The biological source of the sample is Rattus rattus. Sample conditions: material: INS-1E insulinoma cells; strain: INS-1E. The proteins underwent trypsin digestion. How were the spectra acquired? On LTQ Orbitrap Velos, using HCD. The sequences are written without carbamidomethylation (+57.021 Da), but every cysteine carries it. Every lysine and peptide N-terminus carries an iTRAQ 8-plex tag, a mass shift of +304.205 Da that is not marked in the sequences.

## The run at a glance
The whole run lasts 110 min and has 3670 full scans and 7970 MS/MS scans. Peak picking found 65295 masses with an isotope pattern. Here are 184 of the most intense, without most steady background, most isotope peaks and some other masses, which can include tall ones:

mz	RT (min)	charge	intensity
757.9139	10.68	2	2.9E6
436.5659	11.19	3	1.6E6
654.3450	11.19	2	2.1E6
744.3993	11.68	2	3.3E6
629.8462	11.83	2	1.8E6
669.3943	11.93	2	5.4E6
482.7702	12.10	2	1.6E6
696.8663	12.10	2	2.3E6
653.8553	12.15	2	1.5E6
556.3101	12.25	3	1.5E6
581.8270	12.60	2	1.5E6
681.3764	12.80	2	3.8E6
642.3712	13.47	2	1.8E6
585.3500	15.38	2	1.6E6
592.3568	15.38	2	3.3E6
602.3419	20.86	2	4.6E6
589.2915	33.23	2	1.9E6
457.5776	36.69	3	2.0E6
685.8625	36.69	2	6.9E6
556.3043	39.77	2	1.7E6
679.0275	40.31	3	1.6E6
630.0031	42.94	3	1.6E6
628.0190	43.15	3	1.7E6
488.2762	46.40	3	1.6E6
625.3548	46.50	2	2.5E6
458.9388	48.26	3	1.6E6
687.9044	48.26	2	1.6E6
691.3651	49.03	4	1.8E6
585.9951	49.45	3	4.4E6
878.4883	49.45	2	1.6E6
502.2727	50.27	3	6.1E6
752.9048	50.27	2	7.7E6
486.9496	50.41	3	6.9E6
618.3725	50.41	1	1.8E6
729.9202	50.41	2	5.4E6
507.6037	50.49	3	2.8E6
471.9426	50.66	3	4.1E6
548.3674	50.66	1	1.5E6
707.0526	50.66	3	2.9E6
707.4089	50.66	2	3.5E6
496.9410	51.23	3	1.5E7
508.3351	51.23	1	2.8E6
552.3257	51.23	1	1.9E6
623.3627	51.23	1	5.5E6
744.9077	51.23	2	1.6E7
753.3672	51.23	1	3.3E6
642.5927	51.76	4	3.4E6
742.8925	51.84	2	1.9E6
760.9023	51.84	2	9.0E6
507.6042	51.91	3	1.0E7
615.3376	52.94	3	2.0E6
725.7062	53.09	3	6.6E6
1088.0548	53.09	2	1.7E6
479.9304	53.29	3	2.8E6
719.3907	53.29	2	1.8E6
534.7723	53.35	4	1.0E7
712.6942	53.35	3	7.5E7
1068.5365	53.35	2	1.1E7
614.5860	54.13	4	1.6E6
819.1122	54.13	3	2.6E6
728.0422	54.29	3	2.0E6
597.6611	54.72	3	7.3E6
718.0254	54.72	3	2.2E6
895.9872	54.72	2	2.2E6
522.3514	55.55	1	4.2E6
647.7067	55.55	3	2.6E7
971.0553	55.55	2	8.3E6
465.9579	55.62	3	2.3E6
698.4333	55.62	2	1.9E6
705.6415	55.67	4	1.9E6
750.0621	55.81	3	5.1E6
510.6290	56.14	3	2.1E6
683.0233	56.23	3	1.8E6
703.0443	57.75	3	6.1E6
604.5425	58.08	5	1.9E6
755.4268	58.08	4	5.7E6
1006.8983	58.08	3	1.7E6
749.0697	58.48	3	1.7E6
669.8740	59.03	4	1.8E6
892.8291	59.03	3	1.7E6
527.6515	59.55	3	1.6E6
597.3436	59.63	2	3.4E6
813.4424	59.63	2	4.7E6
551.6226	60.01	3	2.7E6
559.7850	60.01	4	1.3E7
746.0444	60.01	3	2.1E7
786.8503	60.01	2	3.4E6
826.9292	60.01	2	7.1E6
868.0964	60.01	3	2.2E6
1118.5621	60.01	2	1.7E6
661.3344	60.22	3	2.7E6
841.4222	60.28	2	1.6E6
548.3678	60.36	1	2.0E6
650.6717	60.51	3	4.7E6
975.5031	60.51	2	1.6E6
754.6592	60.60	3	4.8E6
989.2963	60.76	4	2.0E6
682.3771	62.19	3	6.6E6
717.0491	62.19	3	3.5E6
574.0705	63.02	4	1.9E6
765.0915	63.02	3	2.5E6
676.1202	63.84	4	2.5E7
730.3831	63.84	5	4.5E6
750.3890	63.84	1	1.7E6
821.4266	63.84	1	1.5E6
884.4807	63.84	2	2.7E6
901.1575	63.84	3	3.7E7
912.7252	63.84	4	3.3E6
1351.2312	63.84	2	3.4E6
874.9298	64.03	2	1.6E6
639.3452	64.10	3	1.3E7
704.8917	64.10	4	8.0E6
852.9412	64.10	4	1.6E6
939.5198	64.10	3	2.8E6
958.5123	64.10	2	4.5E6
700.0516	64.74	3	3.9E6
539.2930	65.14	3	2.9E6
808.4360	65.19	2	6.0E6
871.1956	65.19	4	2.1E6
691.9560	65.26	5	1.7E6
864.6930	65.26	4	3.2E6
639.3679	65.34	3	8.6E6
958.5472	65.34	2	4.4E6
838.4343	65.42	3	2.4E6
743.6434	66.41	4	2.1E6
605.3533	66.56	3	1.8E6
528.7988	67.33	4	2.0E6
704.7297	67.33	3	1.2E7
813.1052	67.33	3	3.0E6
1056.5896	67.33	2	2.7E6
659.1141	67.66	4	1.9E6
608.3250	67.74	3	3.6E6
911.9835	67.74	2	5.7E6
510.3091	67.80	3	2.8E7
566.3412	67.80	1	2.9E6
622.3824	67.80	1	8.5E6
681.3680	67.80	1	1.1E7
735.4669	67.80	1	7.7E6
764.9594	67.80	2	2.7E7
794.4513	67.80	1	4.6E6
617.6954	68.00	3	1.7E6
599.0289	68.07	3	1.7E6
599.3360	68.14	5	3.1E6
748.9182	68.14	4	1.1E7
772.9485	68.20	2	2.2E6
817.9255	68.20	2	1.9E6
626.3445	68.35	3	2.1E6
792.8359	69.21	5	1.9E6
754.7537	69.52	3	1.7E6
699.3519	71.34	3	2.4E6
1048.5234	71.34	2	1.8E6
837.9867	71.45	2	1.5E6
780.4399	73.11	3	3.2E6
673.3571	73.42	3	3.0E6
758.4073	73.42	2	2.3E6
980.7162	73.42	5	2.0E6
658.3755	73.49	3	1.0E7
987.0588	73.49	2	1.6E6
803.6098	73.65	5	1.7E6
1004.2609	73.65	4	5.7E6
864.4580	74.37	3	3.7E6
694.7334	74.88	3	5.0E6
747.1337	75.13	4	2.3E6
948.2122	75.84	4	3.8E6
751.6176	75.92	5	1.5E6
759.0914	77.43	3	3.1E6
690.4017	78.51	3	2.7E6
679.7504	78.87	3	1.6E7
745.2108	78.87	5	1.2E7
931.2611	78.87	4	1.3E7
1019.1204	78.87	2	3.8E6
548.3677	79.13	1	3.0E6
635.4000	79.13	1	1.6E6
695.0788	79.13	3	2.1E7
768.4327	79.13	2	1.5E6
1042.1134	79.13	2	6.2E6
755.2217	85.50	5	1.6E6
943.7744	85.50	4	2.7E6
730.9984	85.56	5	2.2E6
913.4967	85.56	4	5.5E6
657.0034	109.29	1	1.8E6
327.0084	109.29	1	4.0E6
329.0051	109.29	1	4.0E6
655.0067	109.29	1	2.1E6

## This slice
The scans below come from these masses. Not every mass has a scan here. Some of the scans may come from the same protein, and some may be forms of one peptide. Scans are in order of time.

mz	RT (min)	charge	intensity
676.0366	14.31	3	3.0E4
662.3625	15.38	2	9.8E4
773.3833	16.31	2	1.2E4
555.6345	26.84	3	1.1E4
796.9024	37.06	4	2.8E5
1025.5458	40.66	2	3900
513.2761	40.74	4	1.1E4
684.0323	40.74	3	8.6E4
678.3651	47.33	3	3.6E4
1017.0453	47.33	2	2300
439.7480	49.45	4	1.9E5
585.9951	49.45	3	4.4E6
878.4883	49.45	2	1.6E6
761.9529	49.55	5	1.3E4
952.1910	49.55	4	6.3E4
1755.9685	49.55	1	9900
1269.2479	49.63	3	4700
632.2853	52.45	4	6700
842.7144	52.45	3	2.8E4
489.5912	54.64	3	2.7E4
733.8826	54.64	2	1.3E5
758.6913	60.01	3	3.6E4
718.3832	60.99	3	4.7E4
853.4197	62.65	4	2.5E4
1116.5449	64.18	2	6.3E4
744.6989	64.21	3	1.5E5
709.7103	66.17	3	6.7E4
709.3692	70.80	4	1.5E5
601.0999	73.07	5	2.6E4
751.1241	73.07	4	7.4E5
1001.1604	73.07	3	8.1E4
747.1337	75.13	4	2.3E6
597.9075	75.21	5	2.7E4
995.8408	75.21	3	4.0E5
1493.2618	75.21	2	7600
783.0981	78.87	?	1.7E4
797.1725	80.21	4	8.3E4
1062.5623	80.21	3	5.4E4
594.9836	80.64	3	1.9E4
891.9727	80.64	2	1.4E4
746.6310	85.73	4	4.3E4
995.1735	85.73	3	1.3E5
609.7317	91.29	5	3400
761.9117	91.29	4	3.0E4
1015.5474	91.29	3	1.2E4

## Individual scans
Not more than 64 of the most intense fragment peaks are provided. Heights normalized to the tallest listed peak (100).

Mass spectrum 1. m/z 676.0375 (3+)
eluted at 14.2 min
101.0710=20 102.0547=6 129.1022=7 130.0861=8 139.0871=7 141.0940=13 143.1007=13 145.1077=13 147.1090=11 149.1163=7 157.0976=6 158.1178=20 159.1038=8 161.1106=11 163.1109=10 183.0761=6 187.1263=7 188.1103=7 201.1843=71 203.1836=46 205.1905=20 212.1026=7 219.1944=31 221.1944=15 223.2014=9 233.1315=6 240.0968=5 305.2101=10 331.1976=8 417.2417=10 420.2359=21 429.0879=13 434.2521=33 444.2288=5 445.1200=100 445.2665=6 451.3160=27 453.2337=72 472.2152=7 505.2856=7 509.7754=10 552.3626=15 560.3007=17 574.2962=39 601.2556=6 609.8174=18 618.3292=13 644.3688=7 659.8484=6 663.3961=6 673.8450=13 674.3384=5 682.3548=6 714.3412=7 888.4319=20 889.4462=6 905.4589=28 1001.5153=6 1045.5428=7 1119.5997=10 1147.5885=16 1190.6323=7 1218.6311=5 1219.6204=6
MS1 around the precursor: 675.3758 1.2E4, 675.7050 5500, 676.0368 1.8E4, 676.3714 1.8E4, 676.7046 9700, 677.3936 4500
Ions assigned: y1 (451.3160) | y2 (552.3626) | b1 (434.2521) | b2 (505.2856) | b3++ (331.1976) | b5 (905.4589) | b5++ (453.2337) | b6++ (509.7754) | b7 (1147.5885) | b7++ (574.2962) | b8 (1218.6311) | b8++ (609.8174) | b9++ (673.8450) | y3-NH3 (663.3961) | b3-NH3 (644.3688) | b5-NH3 (888.4319) | b5-H2O++ (444.2288) | b6-NH3 (1001.5153) | a7 (1119.5997) | a8 (1190.6323) | internal ARED (472.2152) | Q immonium (101.0710) | E immonium (102.0547) | tag ion (305.2101) | b9++ iso1 (674.3384) | b5-NH3 iso1 (889.4462) | b8 iso1 (1219.6204)
Ranked matches:
* EAREDLEAQQTK, confident

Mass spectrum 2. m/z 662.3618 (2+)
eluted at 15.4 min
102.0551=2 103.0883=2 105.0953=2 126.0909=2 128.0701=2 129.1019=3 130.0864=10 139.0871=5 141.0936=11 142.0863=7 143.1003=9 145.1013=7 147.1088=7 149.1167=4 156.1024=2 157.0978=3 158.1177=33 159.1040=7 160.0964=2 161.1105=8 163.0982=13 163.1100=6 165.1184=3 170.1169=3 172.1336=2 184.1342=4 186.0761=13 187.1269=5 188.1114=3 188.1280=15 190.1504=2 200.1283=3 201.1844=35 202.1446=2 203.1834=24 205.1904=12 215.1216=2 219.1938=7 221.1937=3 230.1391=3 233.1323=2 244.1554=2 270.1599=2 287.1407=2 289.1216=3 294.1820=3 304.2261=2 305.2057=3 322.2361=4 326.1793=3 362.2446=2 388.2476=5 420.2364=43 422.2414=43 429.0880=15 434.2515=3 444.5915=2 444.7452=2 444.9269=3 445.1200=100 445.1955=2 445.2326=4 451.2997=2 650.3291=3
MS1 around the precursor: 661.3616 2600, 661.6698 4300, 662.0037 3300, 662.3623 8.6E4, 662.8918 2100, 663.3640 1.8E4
Ions assigned: -
Ranked matches: no peptide assigned

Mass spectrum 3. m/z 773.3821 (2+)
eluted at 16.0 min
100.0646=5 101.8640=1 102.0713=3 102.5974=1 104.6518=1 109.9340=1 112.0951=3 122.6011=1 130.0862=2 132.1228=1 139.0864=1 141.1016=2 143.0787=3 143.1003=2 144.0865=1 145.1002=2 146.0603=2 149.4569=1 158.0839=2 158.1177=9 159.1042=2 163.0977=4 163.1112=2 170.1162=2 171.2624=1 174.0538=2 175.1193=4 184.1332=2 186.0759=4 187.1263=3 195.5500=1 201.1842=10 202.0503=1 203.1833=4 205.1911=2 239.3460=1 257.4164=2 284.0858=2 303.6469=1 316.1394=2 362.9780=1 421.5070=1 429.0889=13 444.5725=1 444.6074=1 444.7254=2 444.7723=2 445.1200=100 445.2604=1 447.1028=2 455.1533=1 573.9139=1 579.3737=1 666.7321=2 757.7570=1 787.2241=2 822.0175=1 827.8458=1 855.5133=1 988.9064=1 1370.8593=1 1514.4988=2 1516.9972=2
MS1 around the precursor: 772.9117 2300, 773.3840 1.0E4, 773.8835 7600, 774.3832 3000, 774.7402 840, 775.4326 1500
Ions assigned: -
Ranked matches: unidentified

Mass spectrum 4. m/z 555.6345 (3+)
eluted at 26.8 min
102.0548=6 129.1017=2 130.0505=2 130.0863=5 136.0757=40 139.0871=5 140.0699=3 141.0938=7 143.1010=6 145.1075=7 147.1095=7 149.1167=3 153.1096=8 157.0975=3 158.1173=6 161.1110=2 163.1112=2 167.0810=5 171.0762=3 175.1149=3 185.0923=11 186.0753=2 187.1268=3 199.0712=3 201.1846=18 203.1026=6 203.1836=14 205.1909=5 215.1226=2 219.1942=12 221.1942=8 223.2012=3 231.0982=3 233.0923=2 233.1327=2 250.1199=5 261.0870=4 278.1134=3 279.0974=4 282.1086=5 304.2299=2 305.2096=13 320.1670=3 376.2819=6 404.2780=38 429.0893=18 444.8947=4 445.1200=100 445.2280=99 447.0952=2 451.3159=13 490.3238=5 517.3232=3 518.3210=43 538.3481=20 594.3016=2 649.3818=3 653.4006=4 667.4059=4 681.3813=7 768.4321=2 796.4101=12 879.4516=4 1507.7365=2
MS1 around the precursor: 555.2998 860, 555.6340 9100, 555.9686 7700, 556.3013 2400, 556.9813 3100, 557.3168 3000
Ions assigned: -
Ranked matches: no confident match

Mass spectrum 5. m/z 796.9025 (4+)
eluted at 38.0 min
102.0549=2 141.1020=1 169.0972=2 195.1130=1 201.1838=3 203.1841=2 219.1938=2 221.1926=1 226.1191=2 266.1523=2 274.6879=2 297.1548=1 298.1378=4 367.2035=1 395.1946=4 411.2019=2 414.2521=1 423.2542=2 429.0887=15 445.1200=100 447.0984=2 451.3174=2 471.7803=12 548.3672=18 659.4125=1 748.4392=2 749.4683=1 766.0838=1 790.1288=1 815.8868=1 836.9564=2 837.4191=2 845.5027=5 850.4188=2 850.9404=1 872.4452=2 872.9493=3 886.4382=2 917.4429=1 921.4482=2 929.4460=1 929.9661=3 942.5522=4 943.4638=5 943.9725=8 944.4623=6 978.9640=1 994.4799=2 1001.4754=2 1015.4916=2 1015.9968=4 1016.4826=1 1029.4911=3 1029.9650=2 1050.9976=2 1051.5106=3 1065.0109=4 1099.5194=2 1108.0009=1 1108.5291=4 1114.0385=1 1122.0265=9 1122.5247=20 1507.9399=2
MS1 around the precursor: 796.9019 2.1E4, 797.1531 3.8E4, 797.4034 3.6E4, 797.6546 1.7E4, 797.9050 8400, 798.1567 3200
Ions assigned: -
Ranked matches: unknown

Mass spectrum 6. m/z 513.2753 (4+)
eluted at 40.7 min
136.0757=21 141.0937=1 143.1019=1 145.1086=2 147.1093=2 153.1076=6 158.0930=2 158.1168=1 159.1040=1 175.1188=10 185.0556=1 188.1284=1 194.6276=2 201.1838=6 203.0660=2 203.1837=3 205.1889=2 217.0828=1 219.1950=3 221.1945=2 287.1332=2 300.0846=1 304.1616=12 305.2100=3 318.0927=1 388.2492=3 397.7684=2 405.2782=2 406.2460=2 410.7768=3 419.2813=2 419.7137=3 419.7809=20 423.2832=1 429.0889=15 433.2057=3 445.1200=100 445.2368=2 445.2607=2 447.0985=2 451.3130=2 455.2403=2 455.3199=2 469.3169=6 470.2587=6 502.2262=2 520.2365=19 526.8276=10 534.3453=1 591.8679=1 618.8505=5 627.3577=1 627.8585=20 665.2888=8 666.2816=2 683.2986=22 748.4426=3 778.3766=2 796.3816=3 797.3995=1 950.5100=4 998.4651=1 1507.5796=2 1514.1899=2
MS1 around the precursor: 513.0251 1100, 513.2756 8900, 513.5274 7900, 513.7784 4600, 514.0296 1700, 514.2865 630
Ions assigned: y1 (175.1188) | y2 (304.1616) | y3 (433.2057) | y4 (520.2365) | y5 (683.2986) | y6 (796.3816) | b2++ (419.7809) | b3++ (469.3169) | b4++ (526.8276) | b6++ (627.8585) | y1-NH3 (158.0930) | y2-NH3 (287.1332) | y4-H2O (502.2262) | y5-H2O (665.2888) | y5-NH3 (666.2816) | y6-H2O (778.3766) | b2-H2O++ (410.7768) | b6-H2O++ (618.8505) | internal DS-H2O (185.0556) | internal DS (203.0660) | internal SE (217.0828) | internal DSD-H2O (300.0846) | internal DSD (318.0927) | Y immonium (136.0757) | tag ion (305.2100)
Ranked matches:
* TKVDSDLYSEER, confident

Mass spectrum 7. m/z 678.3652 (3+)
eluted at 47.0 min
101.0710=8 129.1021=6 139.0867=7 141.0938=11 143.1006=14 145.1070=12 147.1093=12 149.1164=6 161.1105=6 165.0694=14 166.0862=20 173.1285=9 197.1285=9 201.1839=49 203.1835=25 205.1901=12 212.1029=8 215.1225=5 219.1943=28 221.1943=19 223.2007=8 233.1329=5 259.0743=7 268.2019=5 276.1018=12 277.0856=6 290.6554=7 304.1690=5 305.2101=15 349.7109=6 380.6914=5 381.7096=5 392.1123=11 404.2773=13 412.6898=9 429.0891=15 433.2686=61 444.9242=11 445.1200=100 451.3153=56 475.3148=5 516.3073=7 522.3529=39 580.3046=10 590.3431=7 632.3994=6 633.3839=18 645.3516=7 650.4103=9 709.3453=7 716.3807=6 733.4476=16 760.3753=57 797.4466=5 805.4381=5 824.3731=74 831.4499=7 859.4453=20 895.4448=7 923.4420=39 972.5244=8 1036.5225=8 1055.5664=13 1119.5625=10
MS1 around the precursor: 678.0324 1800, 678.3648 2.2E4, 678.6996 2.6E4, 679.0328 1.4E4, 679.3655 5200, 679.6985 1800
Ions assigned: y1 (451.3153) | y2 (522.3529) | y3 (650.4103) | y4 (797.4466) | b1 (433.2686) | b2 (580.3046) | b3 (709.3453) | b4 (824.3731) | b5 (923.4420) | b6 (1036.5225) | y3-H2O (632.3994) | y3-NH3 (633.3839) | y4-CH4SO (733.4476) | b2-CH4SO (516.3073) | b3-CH4SO (645.3516) | b4-CH4SO (760.3753) | b5-CH4SO (859.4453) | b6-CH4SO (972.5244) | b7-H2O (1119.5625) | a5 (895.4448) | internal M(ox)ED (392.1123) | Q immonium (101.0710) | tag ion (305.2101)
Ranked matches:
* QM(ox)EDVLTVM(ox)QAK, confident

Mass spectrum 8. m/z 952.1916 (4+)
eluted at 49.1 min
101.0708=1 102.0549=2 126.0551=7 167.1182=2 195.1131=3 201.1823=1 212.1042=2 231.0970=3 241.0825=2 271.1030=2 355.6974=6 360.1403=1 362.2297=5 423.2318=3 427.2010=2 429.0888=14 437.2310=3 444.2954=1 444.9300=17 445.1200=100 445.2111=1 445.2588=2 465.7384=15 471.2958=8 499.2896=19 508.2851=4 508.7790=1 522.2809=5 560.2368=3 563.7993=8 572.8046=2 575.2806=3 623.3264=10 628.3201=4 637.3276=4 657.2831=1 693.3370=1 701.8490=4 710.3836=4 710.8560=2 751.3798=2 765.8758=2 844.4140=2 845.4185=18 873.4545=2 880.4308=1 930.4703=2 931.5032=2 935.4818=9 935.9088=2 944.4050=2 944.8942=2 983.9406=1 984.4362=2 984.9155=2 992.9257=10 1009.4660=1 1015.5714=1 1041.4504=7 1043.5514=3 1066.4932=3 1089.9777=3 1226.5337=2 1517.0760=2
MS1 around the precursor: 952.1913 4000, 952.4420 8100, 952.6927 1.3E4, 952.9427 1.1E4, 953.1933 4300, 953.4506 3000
Ions assigned: y2 (271.1030) | y3 (427.2010) | y5 (623.3264) | y6 (751.3798) | y7 (880.4308) | y8 (1009.4660) | y9 (1066.4932) | y10 (1226.5337) | y16++ (944.4050) | y17++ (992.9257) | y18++ (1041.4504) | y19++ (1089.9777) | b1 (362.2297) | b2 (499.2896) | b4 (710.3836) | b4++ (355.6974) | b5 (873.4545) | b5++ (437.2310) | b6 (930.4703) | b6++ (465.7384) | b7 (1043.5514) | b7++ (522.2809) | b8++ (572.8046) | b9++ (637.3276) | b10++ (701.8490) | b11++ (765.8758) | b8-H2O++ (563.7993) | b9-H2O++ (628.3201) | a2 (471.2958) | a7 (1015.5714) | internal PP-CO (167.1182) | internal PP (195.1131) | internal PN (212.1042) | internal TE (231.0970) | internal TEE (360.1403) | internal PPYS (445.2111) | internal PPYSD (560.2368) | internal PPPYSD (657.2831) | Q immonium (101.0708) | E immonium (102.0549) | y16++ iso1 (944.8942)
Ranked matches:
* GHPNYGLTEEQPPPPPYSDQACGEEQPVRHD, confident

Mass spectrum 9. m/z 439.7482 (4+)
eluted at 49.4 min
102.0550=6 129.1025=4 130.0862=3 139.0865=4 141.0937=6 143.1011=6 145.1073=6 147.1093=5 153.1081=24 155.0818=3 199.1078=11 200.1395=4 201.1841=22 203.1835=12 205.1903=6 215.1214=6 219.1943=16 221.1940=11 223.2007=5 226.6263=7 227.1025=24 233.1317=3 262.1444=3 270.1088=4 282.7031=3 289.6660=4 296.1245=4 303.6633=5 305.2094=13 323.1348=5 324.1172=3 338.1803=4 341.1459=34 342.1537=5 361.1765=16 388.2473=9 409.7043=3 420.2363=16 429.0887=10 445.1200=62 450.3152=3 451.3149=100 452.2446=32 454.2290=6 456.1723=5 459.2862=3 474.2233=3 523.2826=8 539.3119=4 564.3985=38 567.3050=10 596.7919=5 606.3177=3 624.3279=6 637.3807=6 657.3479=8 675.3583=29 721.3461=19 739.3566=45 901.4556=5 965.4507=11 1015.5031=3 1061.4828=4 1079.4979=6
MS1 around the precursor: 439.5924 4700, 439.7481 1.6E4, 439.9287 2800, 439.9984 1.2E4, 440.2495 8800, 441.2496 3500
Ions assigned: y1 (451.3149) | y2 (564.3985) | y2++ (282.7031) | b1 (452.2446) | b2 (523.2826) | b3 (624.3279) | b4 (739.3566) | b6 (965.4507) | b7 (1079.4979) | b2-CH4SO (459.2862) | b3-H2O (606.3177) | b4-CH4SO (675.3583) | b4-H2O (721.3461) | b6-CH4SO (901.4556) | b7-CH4SO (1015.5031) | b7-H2O (1061.4828) | internal PEN-H2O (323.1348) | internal PEN (341.1459) | internal PENI (454.2290) | internal DPEN (456.1723) | internal PENII (567.3050) | E immonium (102.0550) | tag ion (305.2094) | internal PEN iso1 (342.1537)
Ranked matches:
* M(ox)ATDPENIIK, confident

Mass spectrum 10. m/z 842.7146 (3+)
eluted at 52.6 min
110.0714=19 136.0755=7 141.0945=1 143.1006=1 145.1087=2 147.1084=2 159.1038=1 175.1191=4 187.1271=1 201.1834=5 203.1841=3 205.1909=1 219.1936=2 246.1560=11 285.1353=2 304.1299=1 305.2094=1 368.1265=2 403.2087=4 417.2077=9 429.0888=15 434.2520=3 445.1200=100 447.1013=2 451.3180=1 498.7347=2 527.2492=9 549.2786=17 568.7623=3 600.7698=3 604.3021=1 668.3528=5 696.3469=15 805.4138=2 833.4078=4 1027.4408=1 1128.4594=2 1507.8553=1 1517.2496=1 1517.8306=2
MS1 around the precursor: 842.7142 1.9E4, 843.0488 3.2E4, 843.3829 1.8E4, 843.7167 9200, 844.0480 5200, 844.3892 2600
Ions assigned: y1 (175.1191) | y2 (246.1560) | y8 (1027.4408) | y9 (1128.4594) | b1 (434.2520) | b2 (549.2786) | b3 (696.3469) | b4 (833.4078) | b4++ (417.2077) | b5++ (498.7347) | b6++ (527.2492) | b7++ (600.7698) | a3 (668.3528) | a4 (805.4138) | internal FH (285.1353) | internal GM(ox)V (304.1299) | internal YGM(ox) (368.1265) | H immonium (110.0714) | Y immonium (136.0755) | tag ion (305.2094)
Ranked matches:
* EDFHYGM(ox)VVTYQCNTDAR, confident

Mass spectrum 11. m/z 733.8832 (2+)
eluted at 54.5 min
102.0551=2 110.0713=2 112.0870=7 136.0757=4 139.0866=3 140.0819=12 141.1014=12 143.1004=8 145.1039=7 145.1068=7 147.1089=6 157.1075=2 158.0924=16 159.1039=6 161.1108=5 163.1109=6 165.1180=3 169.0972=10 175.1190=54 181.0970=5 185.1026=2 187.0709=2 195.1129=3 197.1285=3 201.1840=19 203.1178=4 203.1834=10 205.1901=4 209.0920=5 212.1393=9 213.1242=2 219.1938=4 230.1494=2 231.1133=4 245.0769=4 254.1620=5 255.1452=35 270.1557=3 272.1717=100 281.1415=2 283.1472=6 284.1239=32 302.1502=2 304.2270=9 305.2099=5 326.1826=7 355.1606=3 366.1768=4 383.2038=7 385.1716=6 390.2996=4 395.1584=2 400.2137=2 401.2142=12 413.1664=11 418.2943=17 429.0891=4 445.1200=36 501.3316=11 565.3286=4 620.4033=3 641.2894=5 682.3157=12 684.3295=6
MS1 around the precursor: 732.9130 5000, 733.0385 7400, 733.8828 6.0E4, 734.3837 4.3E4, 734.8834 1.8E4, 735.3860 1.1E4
Ions assigned: y1 (175.1190) | y2 (272.1717) | y3 (401.2142) | y6 (684.3295) | b1 (418.2943) | b2 (565.3286) | y1-H2O (157.1075) | y1-NH3 (158.0924) | y2-H2O (254.1620) | y2-NH3 (255.1452) | y3-H2O (383.2038) | b2-CH4SO (501.3316) | a1 (390.2996) | internal AP-CO (141.1014) | internal AP (169.0972) | internal AD (187.0709) | internal DE (245.0769) | internal PAD (284.1239) | internal APAD (355.1606) | internal PADE (413.1664) | E immonium (102.0551) | R-NH3 immonium (112.0870) | tag ion (305.2099)
Ranked matches:
* LM(ox)FAPADEPR, confident

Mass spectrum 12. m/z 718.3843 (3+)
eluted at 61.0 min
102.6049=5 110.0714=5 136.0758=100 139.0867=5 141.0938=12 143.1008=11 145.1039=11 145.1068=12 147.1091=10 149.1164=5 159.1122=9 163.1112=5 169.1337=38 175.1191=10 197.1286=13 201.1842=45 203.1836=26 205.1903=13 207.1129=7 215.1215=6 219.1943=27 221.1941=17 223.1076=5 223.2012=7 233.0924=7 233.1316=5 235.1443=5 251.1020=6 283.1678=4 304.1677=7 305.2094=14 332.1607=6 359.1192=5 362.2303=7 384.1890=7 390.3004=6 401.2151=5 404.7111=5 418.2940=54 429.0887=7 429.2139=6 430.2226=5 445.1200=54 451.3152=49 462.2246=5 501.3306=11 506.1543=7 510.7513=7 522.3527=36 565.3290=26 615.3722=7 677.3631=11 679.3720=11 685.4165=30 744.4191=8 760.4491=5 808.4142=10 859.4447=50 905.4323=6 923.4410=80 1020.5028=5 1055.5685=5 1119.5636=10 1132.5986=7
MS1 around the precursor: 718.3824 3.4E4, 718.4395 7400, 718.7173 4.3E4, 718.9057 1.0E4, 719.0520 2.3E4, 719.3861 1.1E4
Ions assigned: y1 (451.3152) | y2 (522.3527) | y3 (685.4165) | b1 (418.2940) | b2 (565.3290) | b3 (679.3720) | b4 (808.4142) | b5 (923.4410) | b7 (1119.5636) | b2-CH4SO (501.3306) | b3-CH4SO (615.3722) | b4-CH4SO (744.4191) | b5-CH4SO (859.4447) | b5-H2O (905.4323) | b7-CH4SO (1055.5685) | a1 (390.3004) | internal PV-CO (169.1337) | internal PV (197.1286) | internal YS-CO (223.1076) | internal YS-H2O (233.0924) | internal YS (251.1020) | internal NED (359.1192) | internal M(ox)NED (506.1543) | Y immonium (136.0758) | tag ion (305.2094)
Ranked matches:
* LM(ox)NEDPVYSVYAK, confident

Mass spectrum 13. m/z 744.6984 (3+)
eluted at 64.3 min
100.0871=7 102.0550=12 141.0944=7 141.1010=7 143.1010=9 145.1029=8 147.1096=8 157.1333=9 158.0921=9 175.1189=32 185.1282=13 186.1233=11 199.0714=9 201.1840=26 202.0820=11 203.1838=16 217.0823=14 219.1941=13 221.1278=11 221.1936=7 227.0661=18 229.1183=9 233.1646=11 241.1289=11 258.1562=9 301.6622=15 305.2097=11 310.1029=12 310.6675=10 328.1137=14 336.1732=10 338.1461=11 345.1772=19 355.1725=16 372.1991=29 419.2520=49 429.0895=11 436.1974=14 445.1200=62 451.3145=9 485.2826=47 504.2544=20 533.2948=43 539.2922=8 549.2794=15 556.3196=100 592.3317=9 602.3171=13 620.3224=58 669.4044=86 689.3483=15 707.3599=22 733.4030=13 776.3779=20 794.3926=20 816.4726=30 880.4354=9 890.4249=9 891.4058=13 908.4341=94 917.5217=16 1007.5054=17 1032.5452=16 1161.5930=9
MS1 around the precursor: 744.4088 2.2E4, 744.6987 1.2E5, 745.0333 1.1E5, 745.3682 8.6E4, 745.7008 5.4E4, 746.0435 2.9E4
Ions assigned: y1 (175.1189) | y3 (436.1974) | y4 (549.2794) | y5++ (310.6675) | y6 (733.4030) | b1 (419.2520) | b2 (533.2948) | b3 (620.3224) | b4 (707.3599) | b5 (794.3926) | b6 (908.4341) | b7 (1007.5054) | y1-NH3 (158.0921) | y2-CH4SO (258.1562) | y3-CH4SO (372.1991) | y4-CH4SO (485.2826) | y5-CH4SO (556.3196) | y6-CH4SO (669.4044) | y7-CH4SO (816.4726) | y8-CH4SO (917.5217) | y9-CH4SO (1032.5452) | y10-CH4SO (1161.5930) | b3-H2O (602.3171) | b4-H2O (689.3483) | b5-H2O (776.3779) | b6-H2O (890.4249) | b6-NH3 (891.4058) | a3 (592.3317) | a6 (880.4354) | E immonium (102.0550) | tag ion (305.2097)
Ranked matches:
* NNSSSNVEDTFIALNM(ox)R, confident

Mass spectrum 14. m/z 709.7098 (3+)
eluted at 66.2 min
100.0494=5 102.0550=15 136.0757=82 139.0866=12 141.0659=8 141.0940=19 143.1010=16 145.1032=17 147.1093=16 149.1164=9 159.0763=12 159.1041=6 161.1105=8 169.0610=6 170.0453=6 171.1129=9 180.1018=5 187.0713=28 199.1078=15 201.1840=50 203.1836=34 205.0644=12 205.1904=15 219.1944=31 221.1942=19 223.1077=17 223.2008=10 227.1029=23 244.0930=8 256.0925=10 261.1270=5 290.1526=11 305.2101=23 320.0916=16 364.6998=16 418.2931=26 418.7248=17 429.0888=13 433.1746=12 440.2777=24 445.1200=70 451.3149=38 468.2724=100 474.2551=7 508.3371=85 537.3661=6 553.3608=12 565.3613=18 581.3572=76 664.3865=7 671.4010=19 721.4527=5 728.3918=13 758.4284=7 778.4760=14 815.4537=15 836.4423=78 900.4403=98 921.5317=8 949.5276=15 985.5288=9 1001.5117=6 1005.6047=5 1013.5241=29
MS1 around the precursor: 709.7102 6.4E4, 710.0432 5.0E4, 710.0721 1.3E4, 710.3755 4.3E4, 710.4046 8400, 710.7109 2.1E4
Ions assigned: y1 (451.3149) | y2 (508.3371) | y3 (671.4010) | y4 (758.4284) | y5 (815.4537) | y7 (1001.5117) | b1 (468.2724) | b2 (581.3572) | b3 (728.3918) | b5 (900.4403) | b6 (1013.5241) | b3-CH4SO (664.3865) | b5-CH4SO (836.4423) | b6-CH4SO (949.5276) | a1 (440.2777) | a2 (553.3608) | a6 (985.5288) | internal GE-CO (159.0763) | internal GE-H2O (169.0610) | internal LG (171.1129) | internal GE (187.0713) | internal M(ox)G (205.0644) | internal GEG (244.0930) | internal LM(ox) (261.1270) | internal M(ox)GD (320.0916) | internal LM(ox)GD (433.1746) | E immonium (102.0550) | Y immonium (136.0757) | tag ion (305.2101)
Ranked matches:
* YLM(ox)GDLLGEGSYGK, confident

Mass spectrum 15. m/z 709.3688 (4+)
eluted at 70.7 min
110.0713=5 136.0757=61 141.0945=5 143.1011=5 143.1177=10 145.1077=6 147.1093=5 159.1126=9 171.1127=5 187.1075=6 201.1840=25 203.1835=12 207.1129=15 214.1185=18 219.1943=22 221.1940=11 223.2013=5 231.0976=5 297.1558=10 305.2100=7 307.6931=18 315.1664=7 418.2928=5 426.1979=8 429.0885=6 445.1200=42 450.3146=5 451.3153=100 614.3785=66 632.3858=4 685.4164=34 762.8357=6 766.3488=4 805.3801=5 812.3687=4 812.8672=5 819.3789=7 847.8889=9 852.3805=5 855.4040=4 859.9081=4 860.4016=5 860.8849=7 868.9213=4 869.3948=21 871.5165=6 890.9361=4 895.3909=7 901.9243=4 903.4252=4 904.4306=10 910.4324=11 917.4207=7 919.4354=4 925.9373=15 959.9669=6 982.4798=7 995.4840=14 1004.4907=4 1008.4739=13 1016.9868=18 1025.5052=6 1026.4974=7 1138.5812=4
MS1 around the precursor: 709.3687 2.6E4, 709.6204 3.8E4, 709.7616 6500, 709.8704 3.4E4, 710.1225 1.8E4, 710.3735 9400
Ions assigned: -
Ranked matches: no peptide assigned

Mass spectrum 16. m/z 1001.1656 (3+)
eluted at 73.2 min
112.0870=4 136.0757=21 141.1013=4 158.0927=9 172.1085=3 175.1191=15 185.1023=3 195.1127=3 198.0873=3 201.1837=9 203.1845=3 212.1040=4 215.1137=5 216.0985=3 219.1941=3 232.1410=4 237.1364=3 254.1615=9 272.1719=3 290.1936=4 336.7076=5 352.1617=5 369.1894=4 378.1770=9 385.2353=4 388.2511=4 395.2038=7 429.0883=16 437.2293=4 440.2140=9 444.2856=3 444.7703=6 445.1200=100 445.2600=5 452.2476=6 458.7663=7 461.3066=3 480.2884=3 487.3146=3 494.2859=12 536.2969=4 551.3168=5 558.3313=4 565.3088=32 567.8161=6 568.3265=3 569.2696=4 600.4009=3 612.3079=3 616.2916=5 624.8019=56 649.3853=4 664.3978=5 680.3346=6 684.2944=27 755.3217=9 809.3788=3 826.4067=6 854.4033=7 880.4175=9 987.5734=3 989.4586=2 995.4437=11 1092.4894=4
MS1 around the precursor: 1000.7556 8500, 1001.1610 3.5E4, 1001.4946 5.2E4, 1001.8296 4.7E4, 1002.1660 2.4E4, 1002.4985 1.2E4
Ions assigned: y1 (175.1191) | y2 (232.1410) | y3 (395.2038) | y5 (565.3088) | y6 (680.3346) | y7 (809.3788) | y8 (880.4175) | y9 (995.4437) | y11++ (624.8019) | b4++ (336.7076) | b5++ (385.2353) | b6++ (458.7663) | b7 (987.5734) | b8++ (567.8161) | y1-NH3 (158.0927) | y2-NH3 (215.1137) | y3-NH3 (378.1770) | y11-NH3++ (616.2916) | b3-NH3 (558.3313) | internal PP (195.1127) | internal GGP (212.1040) | internal PR (254.1615) | internal DPR (369.1894) | internal PRDAE (569.2696) | internal PRDAED (684.2944) | R-NH3 immonium (112.0870) | Y immonium (136.0757) | b8++ iso1 (568.3265)
Ranked matches:
* RGGPPFAFVEFEDPRDAEDAVYGR, confident

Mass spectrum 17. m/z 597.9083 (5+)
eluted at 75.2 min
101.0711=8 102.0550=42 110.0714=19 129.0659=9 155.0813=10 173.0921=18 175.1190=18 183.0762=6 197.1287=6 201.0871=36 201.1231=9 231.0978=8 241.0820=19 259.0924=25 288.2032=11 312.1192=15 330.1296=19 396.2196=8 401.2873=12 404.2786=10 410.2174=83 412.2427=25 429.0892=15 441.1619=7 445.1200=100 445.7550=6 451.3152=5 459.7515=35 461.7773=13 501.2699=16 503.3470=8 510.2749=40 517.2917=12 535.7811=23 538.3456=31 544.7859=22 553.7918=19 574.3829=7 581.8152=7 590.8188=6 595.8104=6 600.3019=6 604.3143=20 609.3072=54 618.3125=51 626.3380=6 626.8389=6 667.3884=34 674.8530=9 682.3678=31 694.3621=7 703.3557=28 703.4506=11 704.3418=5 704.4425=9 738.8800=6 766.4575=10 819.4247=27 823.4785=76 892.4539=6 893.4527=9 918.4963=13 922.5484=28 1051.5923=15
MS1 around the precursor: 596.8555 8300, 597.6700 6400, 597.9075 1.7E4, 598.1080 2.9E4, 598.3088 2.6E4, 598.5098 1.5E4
Ions assigned: y1 (175.1190) | y2 (288.2032) | y3 (401.2873) | y4 (538.3456) | y5 (667.3884) | y6 (766.4575) | y7 (823.4785) | y7++ (412.2427) | y8 (922.5484) | y8++ (461.7773) | y9 (1051.5923) | y10++ (590.8188) | y11++ (626.3380) | b3 (682.3678) | b4 (819.4247) | b4++ (410.2174) | b5 (918.4963) | b5++ (459.7515) | b6++ (510.2749) | b7++ (553.7918) | b8++ (618.3125) | b9++ (674.8530) | b11++ (738.8800) | y9-H2O++ (517.2917) | y10-H2O++ (581.8152) | b6-H2O++ (501.2699) | b7-H2O++ (544.7859) | b8-H2O++ (609.3072) | b10-H2O++ (694.3621) | internal GA-CO (101.0711) | internal GA (129.0659) | internal AE-CO (173.0921) | internal AE-H2O (183.0762) | internal AE (201.0871) | internal VT (201.1231) | internal EE-CO (231.0978) | internal EE-H2O (241.0820) | internal EE (259.0924) | internal AEE-H2O (312.1192) | internal AEE (330.1296) | E immonium (102.0550) | H immonium (110.0714) | y11++ iso1 (626.8389)
Ranked matches:
* TFEHVTSEIGAEEAEEVGVEHLLR, confident

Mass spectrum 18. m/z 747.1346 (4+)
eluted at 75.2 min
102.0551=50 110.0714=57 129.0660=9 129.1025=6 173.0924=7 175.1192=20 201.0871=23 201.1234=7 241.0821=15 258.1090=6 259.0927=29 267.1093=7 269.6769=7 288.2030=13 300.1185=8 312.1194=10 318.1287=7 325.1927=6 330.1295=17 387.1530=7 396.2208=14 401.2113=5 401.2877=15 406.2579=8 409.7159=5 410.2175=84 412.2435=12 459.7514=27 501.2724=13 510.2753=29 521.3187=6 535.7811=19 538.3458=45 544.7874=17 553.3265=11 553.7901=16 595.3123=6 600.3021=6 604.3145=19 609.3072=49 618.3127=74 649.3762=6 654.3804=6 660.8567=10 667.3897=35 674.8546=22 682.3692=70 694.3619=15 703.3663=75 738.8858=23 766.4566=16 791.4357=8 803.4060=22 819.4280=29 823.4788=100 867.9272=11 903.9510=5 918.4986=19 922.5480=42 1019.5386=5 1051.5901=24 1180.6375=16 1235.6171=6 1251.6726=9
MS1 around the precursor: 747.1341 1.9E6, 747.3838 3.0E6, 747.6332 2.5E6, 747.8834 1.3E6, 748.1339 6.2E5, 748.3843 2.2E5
Same neutral mass as scan 17, in a different charge state and at about the same time. Shared peaks include scan 17's y3, y4, y5, y6, y7, y7++, y8 and y9.
Ions assigned: y1 (175.1192) | y2 (288.2030) | y3 (401.2877) | y4 (538.3458) | y4++ (269.6769) | y5 (667.3897) | y6 (766.4566) | y7 (823.4788) | y7++ (412.2435) | y8 (922.5480) | y9 (1051.5901) | y10 (1180.6375) | y11 (1251.6726) | b1 (406.2579) | b2 (553.3265) | b3 (682.3692) | b4 (819.4280) | b4++ (410.2175) | b5 (918.4986) | b5++ (459.7514) | b6 (1019.5386) | b6++ (510.2753) | b7++ (553.7901) | b8 (1235.6171) | b8++ (618.3127) | b9++ (674.8546) | b10++ (703.3663) | b11++ (738.8858) | b12++ (803.4060) | b13++ (867.9272) | y4-NH3 (521.3187) | y5-H2O (649.3762) | y5-H2O++ (325.1927) | b4-H2O++ (401.2113) | b6-H2O++ (501.2724) | b7-H2O++ (544.7874) | b8-H2O++ (609.3072) | b10-H2O++ (694.3619) | a3 (654.3804) | a4 (791.4357) | internal GA (129.0660) | internal AE-CO (173.0924) | internal AE (201.0871) | internal VT (201.1234) | internal EE-H2O (241.0821) | internal GAE (258.1090) | internal EE (259.0927) | internal EH (267.1093) | internal TSE-H2O (300.1185) | internal AEE-H2O (312.1194) | internal TSE (318.1287) | internal AEE (330.1295) | internal GAEE (387.1530) | E immonium (102.0551) | H immonium (110.0714)
Ranked matches:
* TFEHVTSEIGAEEAEEVGVEHLLR, confident

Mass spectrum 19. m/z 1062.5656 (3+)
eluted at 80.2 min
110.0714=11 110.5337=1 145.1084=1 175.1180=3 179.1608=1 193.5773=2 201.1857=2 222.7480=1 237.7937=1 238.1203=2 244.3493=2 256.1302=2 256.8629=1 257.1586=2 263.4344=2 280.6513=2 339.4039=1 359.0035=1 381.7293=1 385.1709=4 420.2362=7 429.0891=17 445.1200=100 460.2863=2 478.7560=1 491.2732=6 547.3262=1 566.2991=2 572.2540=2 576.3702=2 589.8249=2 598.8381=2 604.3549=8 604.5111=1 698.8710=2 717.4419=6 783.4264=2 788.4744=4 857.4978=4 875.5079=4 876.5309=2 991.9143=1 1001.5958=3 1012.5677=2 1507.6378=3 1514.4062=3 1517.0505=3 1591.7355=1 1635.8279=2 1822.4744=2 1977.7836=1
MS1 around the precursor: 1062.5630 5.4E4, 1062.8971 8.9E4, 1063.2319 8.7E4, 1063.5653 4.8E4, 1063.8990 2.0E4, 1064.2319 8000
Ions assigned: y1 (175.1180) | y4 (460.2863) | b1 (420.2362) | b2 (491.2732) | b3 (604.3549) | b4 (717.4419) | b5 (788.4744) | b6 (875.5079) | b7 (1012.5677) | b9++ (598.8381) | b11++ (698.8710) | y2-NH3 (257.1586) | b6-H2O (857.4978) | b9-H2O++ (589.8249) | a3 (576.3702) | internal PSA-H2O (238.1203) | internal PSA (256.1302) | internal PSAE (385.1709) | H immonium (110.0714)
Ranked matches:
* DALLASHPSAEVSIVQM(ox)DVSNLQSVVR, fairly confident

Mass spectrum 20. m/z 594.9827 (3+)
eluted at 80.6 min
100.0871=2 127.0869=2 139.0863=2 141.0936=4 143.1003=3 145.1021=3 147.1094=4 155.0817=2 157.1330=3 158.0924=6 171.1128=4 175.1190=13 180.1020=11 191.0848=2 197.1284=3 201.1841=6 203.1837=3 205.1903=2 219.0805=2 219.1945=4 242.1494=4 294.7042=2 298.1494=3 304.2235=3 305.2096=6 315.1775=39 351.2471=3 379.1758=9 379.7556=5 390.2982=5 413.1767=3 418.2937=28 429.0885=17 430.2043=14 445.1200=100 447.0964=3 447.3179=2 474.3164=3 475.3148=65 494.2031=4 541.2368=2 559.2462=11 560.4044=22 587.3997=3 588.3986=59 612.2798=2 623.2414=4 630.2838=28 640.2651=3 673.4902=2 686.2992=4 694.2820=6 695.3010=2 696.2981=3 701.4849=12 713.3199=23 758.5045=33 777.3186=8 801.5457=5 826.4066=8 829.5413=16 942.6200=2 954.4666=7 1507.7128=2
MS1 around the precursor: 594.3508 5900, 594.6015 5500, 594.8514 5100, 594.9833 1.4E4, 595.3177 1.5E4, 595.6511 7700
Ions assigned: y1 (175.1190) | y3 (379.1758) | y4 (494.2031) | y5 (623.2414) | y6 (694.2820) | b1 (418.2937) | b2 (475.3148) | b3 (588.3986) | b4 (701.4849) | b5 (758.5045) | b6 (829.5413) | b7 (942.6200) | y1-NH3 (158.0924) | y3-CH4SO (315.1775) | y4-CH4SO (430.2043) | y5-CH4SO (559.2462) | y6-CH4SO (630.2838) | y7-CH4SO (777.3186) | a1 (390.2982) | a2 (447.3179) | a3 (560.4044) | a4 (673.4902) | a6 (801.5457) | internal GL (171.1128) | internal M(ox)A-CO (191.0848) | internal M(ox)A (219.0805) | internal LGA (242.1494) | tag ion (305.2096)
Ranked matches:
* LGLLGALM(ox)AEDGM(ox)R, confident

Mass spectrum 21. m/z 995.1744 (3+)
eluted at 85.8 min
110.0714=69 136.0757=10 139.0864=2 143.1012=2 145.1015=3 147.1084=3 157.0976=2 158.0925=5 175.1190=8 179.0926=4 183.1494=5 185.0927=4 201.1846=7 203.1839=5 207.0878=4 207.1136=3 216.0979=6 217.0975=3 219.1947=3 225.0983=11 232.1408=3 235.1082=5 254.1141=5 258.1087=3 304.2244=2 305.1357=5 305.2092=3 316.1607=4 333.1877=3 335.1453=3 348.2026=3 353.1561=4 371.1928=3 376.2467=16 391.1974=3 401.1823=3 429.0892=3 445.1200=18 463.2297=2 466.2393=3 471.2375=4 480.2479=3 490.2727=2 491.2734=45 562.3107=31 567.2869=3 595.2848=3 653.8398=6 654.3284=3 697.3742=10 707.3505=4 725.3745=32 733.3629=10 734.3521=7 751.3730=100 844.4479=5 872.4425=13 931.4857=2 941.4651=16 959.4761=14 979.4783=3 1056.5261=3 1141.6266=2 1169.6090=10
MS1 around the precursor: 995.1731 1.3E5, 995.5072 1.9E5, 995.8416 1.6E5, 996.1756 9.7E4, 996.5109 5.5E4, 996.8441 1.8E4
Ions assigned: y1 (175.1190) | y2 (232.1408) | y3 (333.1877) | y4 (480.2479) | y5 (567.2869) | y6 (654.3284) | y7 (751.3730) | y9 (979.4783) | b1 (376.2467) | b2 (491.2734) | b3 (562.3107) | b4 (725.3745) | b5 (872.4425) | b6 (959.4761) | b7 (1056.5261) | b8 (1169.6090) | b9++ (653.8398) | y1-NH3 (158.0925) | y3-NH3 (316.1607) | y4-NH3 (463.2297) | y7-H2O (733.3629) | y7-NH3 (734.3521) | b6-H2O (941.4651) | a4 (697.3742) | a5 (844.4479) | a6 (931.4857) | a8 (1141.6266) | internal SP-CO (157.0976) | internal SP (185.0927) | internal HS-H2O (207.0878) | internal AY-CO (207.1136) | internal SQ (216.0979) | internal HS (225.0983) | internal AY (235.1082) | internal EQ (258.1087) | internal HSQ-H2O (335.1453) | internal PIH (348.2026) | internal HSQ (353.1561) | internal QLE (371.1928) | internal IHSQ (466.2393) | H immonium (110.0714) | Y immonium (136.0757) | tag ion (305.2092)
Ranked matches:
* ADAYFSPIHSQLEQLLDPSSFTGR, confident

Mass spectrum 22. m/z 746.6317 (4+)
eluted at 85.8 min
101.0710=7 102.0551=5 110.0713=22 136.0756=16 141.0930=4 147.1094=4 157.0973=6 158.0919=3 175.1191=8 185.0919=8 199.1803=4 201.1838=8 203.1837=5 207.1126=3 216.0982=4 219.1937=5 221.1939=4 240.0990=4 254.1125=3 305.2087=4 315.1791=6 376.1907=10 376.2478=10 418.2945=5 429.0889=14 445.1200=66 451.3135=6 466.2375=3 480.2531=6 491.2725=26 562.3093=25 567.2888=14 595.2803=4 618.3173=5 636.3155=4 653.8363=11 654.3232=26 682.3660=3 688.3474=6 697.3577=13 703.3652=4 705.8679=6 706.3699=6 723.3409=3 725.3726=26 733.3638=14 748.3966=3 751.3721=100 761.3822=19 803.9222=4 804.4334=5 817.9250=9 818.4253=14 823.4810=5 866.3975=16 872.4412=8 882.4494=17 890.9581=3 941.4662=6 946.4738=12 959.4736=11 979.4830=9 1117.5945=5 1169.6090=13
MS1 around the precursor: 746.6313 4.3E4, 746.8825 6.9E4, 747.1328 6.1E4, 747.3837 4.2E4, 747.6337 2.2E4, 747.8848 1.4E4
The same neutral mass as scan 21, at another charge and at about the same time. Recurring here: that scan's b8, b9++, y1, y4, y5, y6, y7 and y9.
Ions assigned: y1 (175.1191) | y4 (480.2531) | y5 (567.2888) | y6 (654.3232) | y7 (751.3721) | y7++ (376.1907) | y8 (866.3975) | y9 (979.4830) | b1 (376.2478) | b2 (491.2725) | b3 (562.3093) | b4 (725.3726) | b5 (872.4412) | b6 (959.4736) | b8 (1169.6090) | b9++ (653.8363) | b10++ (697.3577) | b11++ (761.3822) | b12++ (817.9250) | b13++ (882.4494) | b14++ (946.4738) | y1-NH3 (158.0919) | y3-H2O (315.1791) | y6-H2O (636.3155) | y7-H2O (733.3638) | b6-H2O (941.4662) | b10-H2O++ (688.3474) | internal SP-CO (157.0973) | internal SP (185.0919) | internal SQ (216.0982) | internal IHSQ (466.2375) | Q immonium (101.0710) | E immonium (102.0551) | H immonium (110.0713) | Y immonium (136.0756) | tag ion (305.2087) | b12++ iso1 (818.4253)
Ranked matches:
* ADAYFSPIHSQLEQLLDPSSFTGR, confident

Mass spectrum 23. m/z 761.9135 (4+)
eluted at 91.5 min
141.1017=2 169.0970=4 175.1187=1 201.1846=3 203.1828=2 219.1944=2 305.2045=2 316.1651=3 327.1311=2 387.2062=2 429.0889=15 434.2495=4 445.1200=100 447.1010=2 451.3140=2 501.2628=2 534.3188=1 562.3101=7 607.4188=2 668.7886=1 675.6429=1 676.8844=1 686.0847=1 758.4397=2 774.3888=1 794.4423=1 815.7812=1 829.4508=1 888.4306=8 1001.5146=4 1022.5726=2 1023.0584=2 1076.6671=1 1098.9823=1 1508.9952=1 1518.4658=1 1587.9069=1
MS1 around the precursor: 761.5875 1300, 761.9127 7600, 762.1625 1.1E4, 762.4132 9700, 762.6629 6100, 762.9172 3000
Ions assigned: y1 (175.1187) | y2 (607.4188) | y6 (1076.6671) | y8++ (676.8844) | y9++ (758.4397) | y11++ (829.4508) | y15++ (1022.5726) | b1 (434.2495) | b2 (562.3101) | b4 (774.3888) | b5 (888.4306) | b6 (1001.5146) | a2 (534.3188) | y15++ iso1 (1023.0584)
Ranked matches:
* EQPDNIPAFAAAYFENLLEKR, confident

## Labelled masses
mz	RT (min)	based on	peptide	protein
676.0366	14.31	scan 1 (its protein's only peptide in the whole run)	EAREDLEAQQTK	Ccdc51 (rests on one peptide)
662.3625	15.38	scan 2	unknown	-
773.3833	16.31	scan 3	unknown	-
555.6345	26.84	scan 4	unknown	-
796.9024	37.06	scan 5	unknown	-
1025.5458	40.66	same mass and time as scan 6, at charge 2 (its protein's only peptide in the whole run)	TKVDSDLYSEER	Ifi47 (rests on one peptide)
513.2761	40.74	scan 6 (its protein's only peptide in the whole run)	TKVDSDLYSEER	Ifi47 (rests on one peptide)
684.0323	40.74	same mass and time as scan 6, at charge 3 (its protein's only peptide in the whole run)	TKVDSDLYSEER	Ifi47 (rests on one peptide)
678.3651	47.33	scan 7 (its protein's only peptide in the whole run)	QM(ox)EDVLTVM(ox)QAK	Mis18a (rests on one peptide)
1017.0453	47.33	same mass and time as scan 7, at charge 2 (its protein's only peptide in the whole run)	QM(ox)EDVLTVM(ox)QAK	Mis18a (rests on one peptide)
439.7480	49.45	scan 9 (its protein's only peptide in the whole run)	M(ox)ATDPENIIK	Syp (rests on one peptide)
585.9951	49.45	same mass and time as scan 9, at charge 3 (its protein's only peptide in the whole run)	M(ox)ATDPENIIK	Syp (rests on one peptide)
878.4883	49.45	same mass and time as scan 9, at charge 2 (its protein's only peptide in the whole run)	M(ox)ATDPENIIK	Syp (rests on one peptide)
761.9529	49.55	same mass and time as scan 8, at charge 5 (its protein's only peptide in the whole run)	GHPNYGLTEEQPPPPPYSDQACGEEQPVRHD	Fv1 (rests on one peptide)
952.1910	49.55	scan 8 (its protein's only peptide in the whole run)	GHPNYGLTEEQPPPPPYSDQACGEEQPVRHD	Fv1 (rests on one peptide)
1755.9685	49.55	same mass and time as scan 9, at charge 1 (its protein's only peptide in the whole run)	M(ox)ATDPENIIK	Syp (rests on one peptide)
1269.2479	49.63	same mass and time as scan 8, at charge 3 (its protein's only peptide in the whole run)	GHPNYGLTEEQPPPPPYSDQACGEEQPVRHD	Fv1 (rests on one peptide)
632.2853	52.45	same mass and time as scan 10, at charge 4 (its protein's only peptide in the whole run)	EDFHYGM(ox)VVTYQCNTDAR	Cr1l (rests on one peptide)
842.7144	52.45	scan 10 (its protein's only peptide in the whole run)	EDFHYGM(ox)VVTYQCNTDAR	Cr1l (rests on one peptide)
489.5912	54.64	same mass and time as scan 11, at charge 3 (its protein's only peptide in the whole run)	LM(ox)FAPADEPR	Sapcd2 (rests on one peptide)
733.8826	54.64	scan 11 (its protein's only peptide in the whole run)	LM(ox)FAPADEPR	Sapcd2 (rests on one peptide)
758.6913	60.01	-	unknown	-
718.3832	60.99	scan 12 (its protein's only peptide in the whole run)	LM(ox)NEDPVYSVYAK	Stam (rests on one peptide)
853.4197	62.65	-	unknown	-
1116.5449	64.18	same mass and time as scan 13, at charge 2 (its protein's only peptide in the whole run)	NNSSSNVEDTFIALNM(ox)R	Nup98 (rests on one peptide)
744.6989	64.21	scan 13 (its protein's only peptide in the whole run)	NNSSSNVEDTFIALNM(ox)R	Nup98 (rests on one peptide)
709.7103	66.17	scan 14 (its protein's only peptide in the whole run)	YLM(ox)GDLLGEGSYGK	Stk11 (rests on one peptide)
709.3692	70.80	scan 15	unknown	-
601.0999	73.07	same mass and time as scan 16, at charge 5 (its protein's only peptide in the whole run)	RGGPPFAFVEFEDPRDAEDAVYGR	Srsf1 (rests on one peptide)
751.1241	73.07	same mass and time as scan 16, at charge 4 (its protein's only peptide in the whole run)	RGGPPFAFVEFEDPRDAEDAVYGR	Srsf1 (rests on one peptide)
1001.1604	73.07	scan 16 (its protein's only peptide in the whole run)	RGGPPFAFVEFEDPRDAEDAVYGR	Srsf1 (rests on one peptide)
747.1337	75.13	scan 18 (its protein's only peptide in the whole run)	TFEHVTSEIGAEEAEEVGVEHLLR	Psmd7 (rests on one peptide)
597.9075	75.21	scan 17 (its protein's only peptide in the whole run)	TFEHVTSEIGAEEAEEVGVEHLLR	Psmd7 (rests on one peptide)
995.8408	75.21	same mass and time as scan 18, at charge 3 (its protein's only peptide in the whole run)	TFEHVTSEIGAEEAEEVGVEHLLR	Psmd7 (rests on one peptide)
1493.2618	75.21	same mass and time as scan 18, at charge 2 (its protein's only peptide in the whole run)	TFEHVTSEIGAEEAEEVGVEHLLR	Psmd7 (rests on one peptide)
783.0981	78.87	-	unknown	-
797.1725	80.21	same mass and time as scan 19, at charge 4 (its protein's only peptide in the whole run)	DALLASHPSAEVSIVQM(ox)DVSNLQSVVR	Hsd17b7 (rests on one peptide)
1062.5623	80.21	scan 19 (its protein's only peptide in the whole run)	DALLASHPSAEVSIVQM(ox)DVSNLQSVVR	Hsd17b7 (rests on one peptide)
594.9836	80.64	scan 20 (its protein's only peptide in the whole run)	LGLLGALM(ox)AEDGM(ox)R	Senp3 (rests on one peptide)
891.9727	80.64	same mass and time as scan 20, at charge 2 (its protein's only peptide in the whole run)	LGLLGALM(ox)AEDGM(ox)R	Senp3 (rests on one peptide)
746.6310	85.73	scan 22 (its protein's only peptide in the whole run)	ADAYFSPIHSQLEQLLDPSSFTGR	Adsl (rests on one peptide)
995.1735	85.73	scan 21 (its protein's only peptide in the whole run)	ADAYFSPIHSQLEQLLDPSSFTGR	Adsl (rests on one peptide)
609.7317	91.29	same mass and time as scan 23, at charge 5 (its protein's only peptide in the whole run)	EQPDNIPAFAAAYFENLLEKR	Spa17 (rests on one peptide)
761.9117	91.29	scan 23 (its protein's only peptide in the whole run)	EQPDNIPAFAAAYFENLLEKR	Spa17 (rests on one peptide)
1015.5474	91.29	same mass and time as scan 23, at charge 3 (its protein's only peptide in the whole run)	EQPDNIPAFAAAYFENLLEKR	Spa17 (rests on one peptide)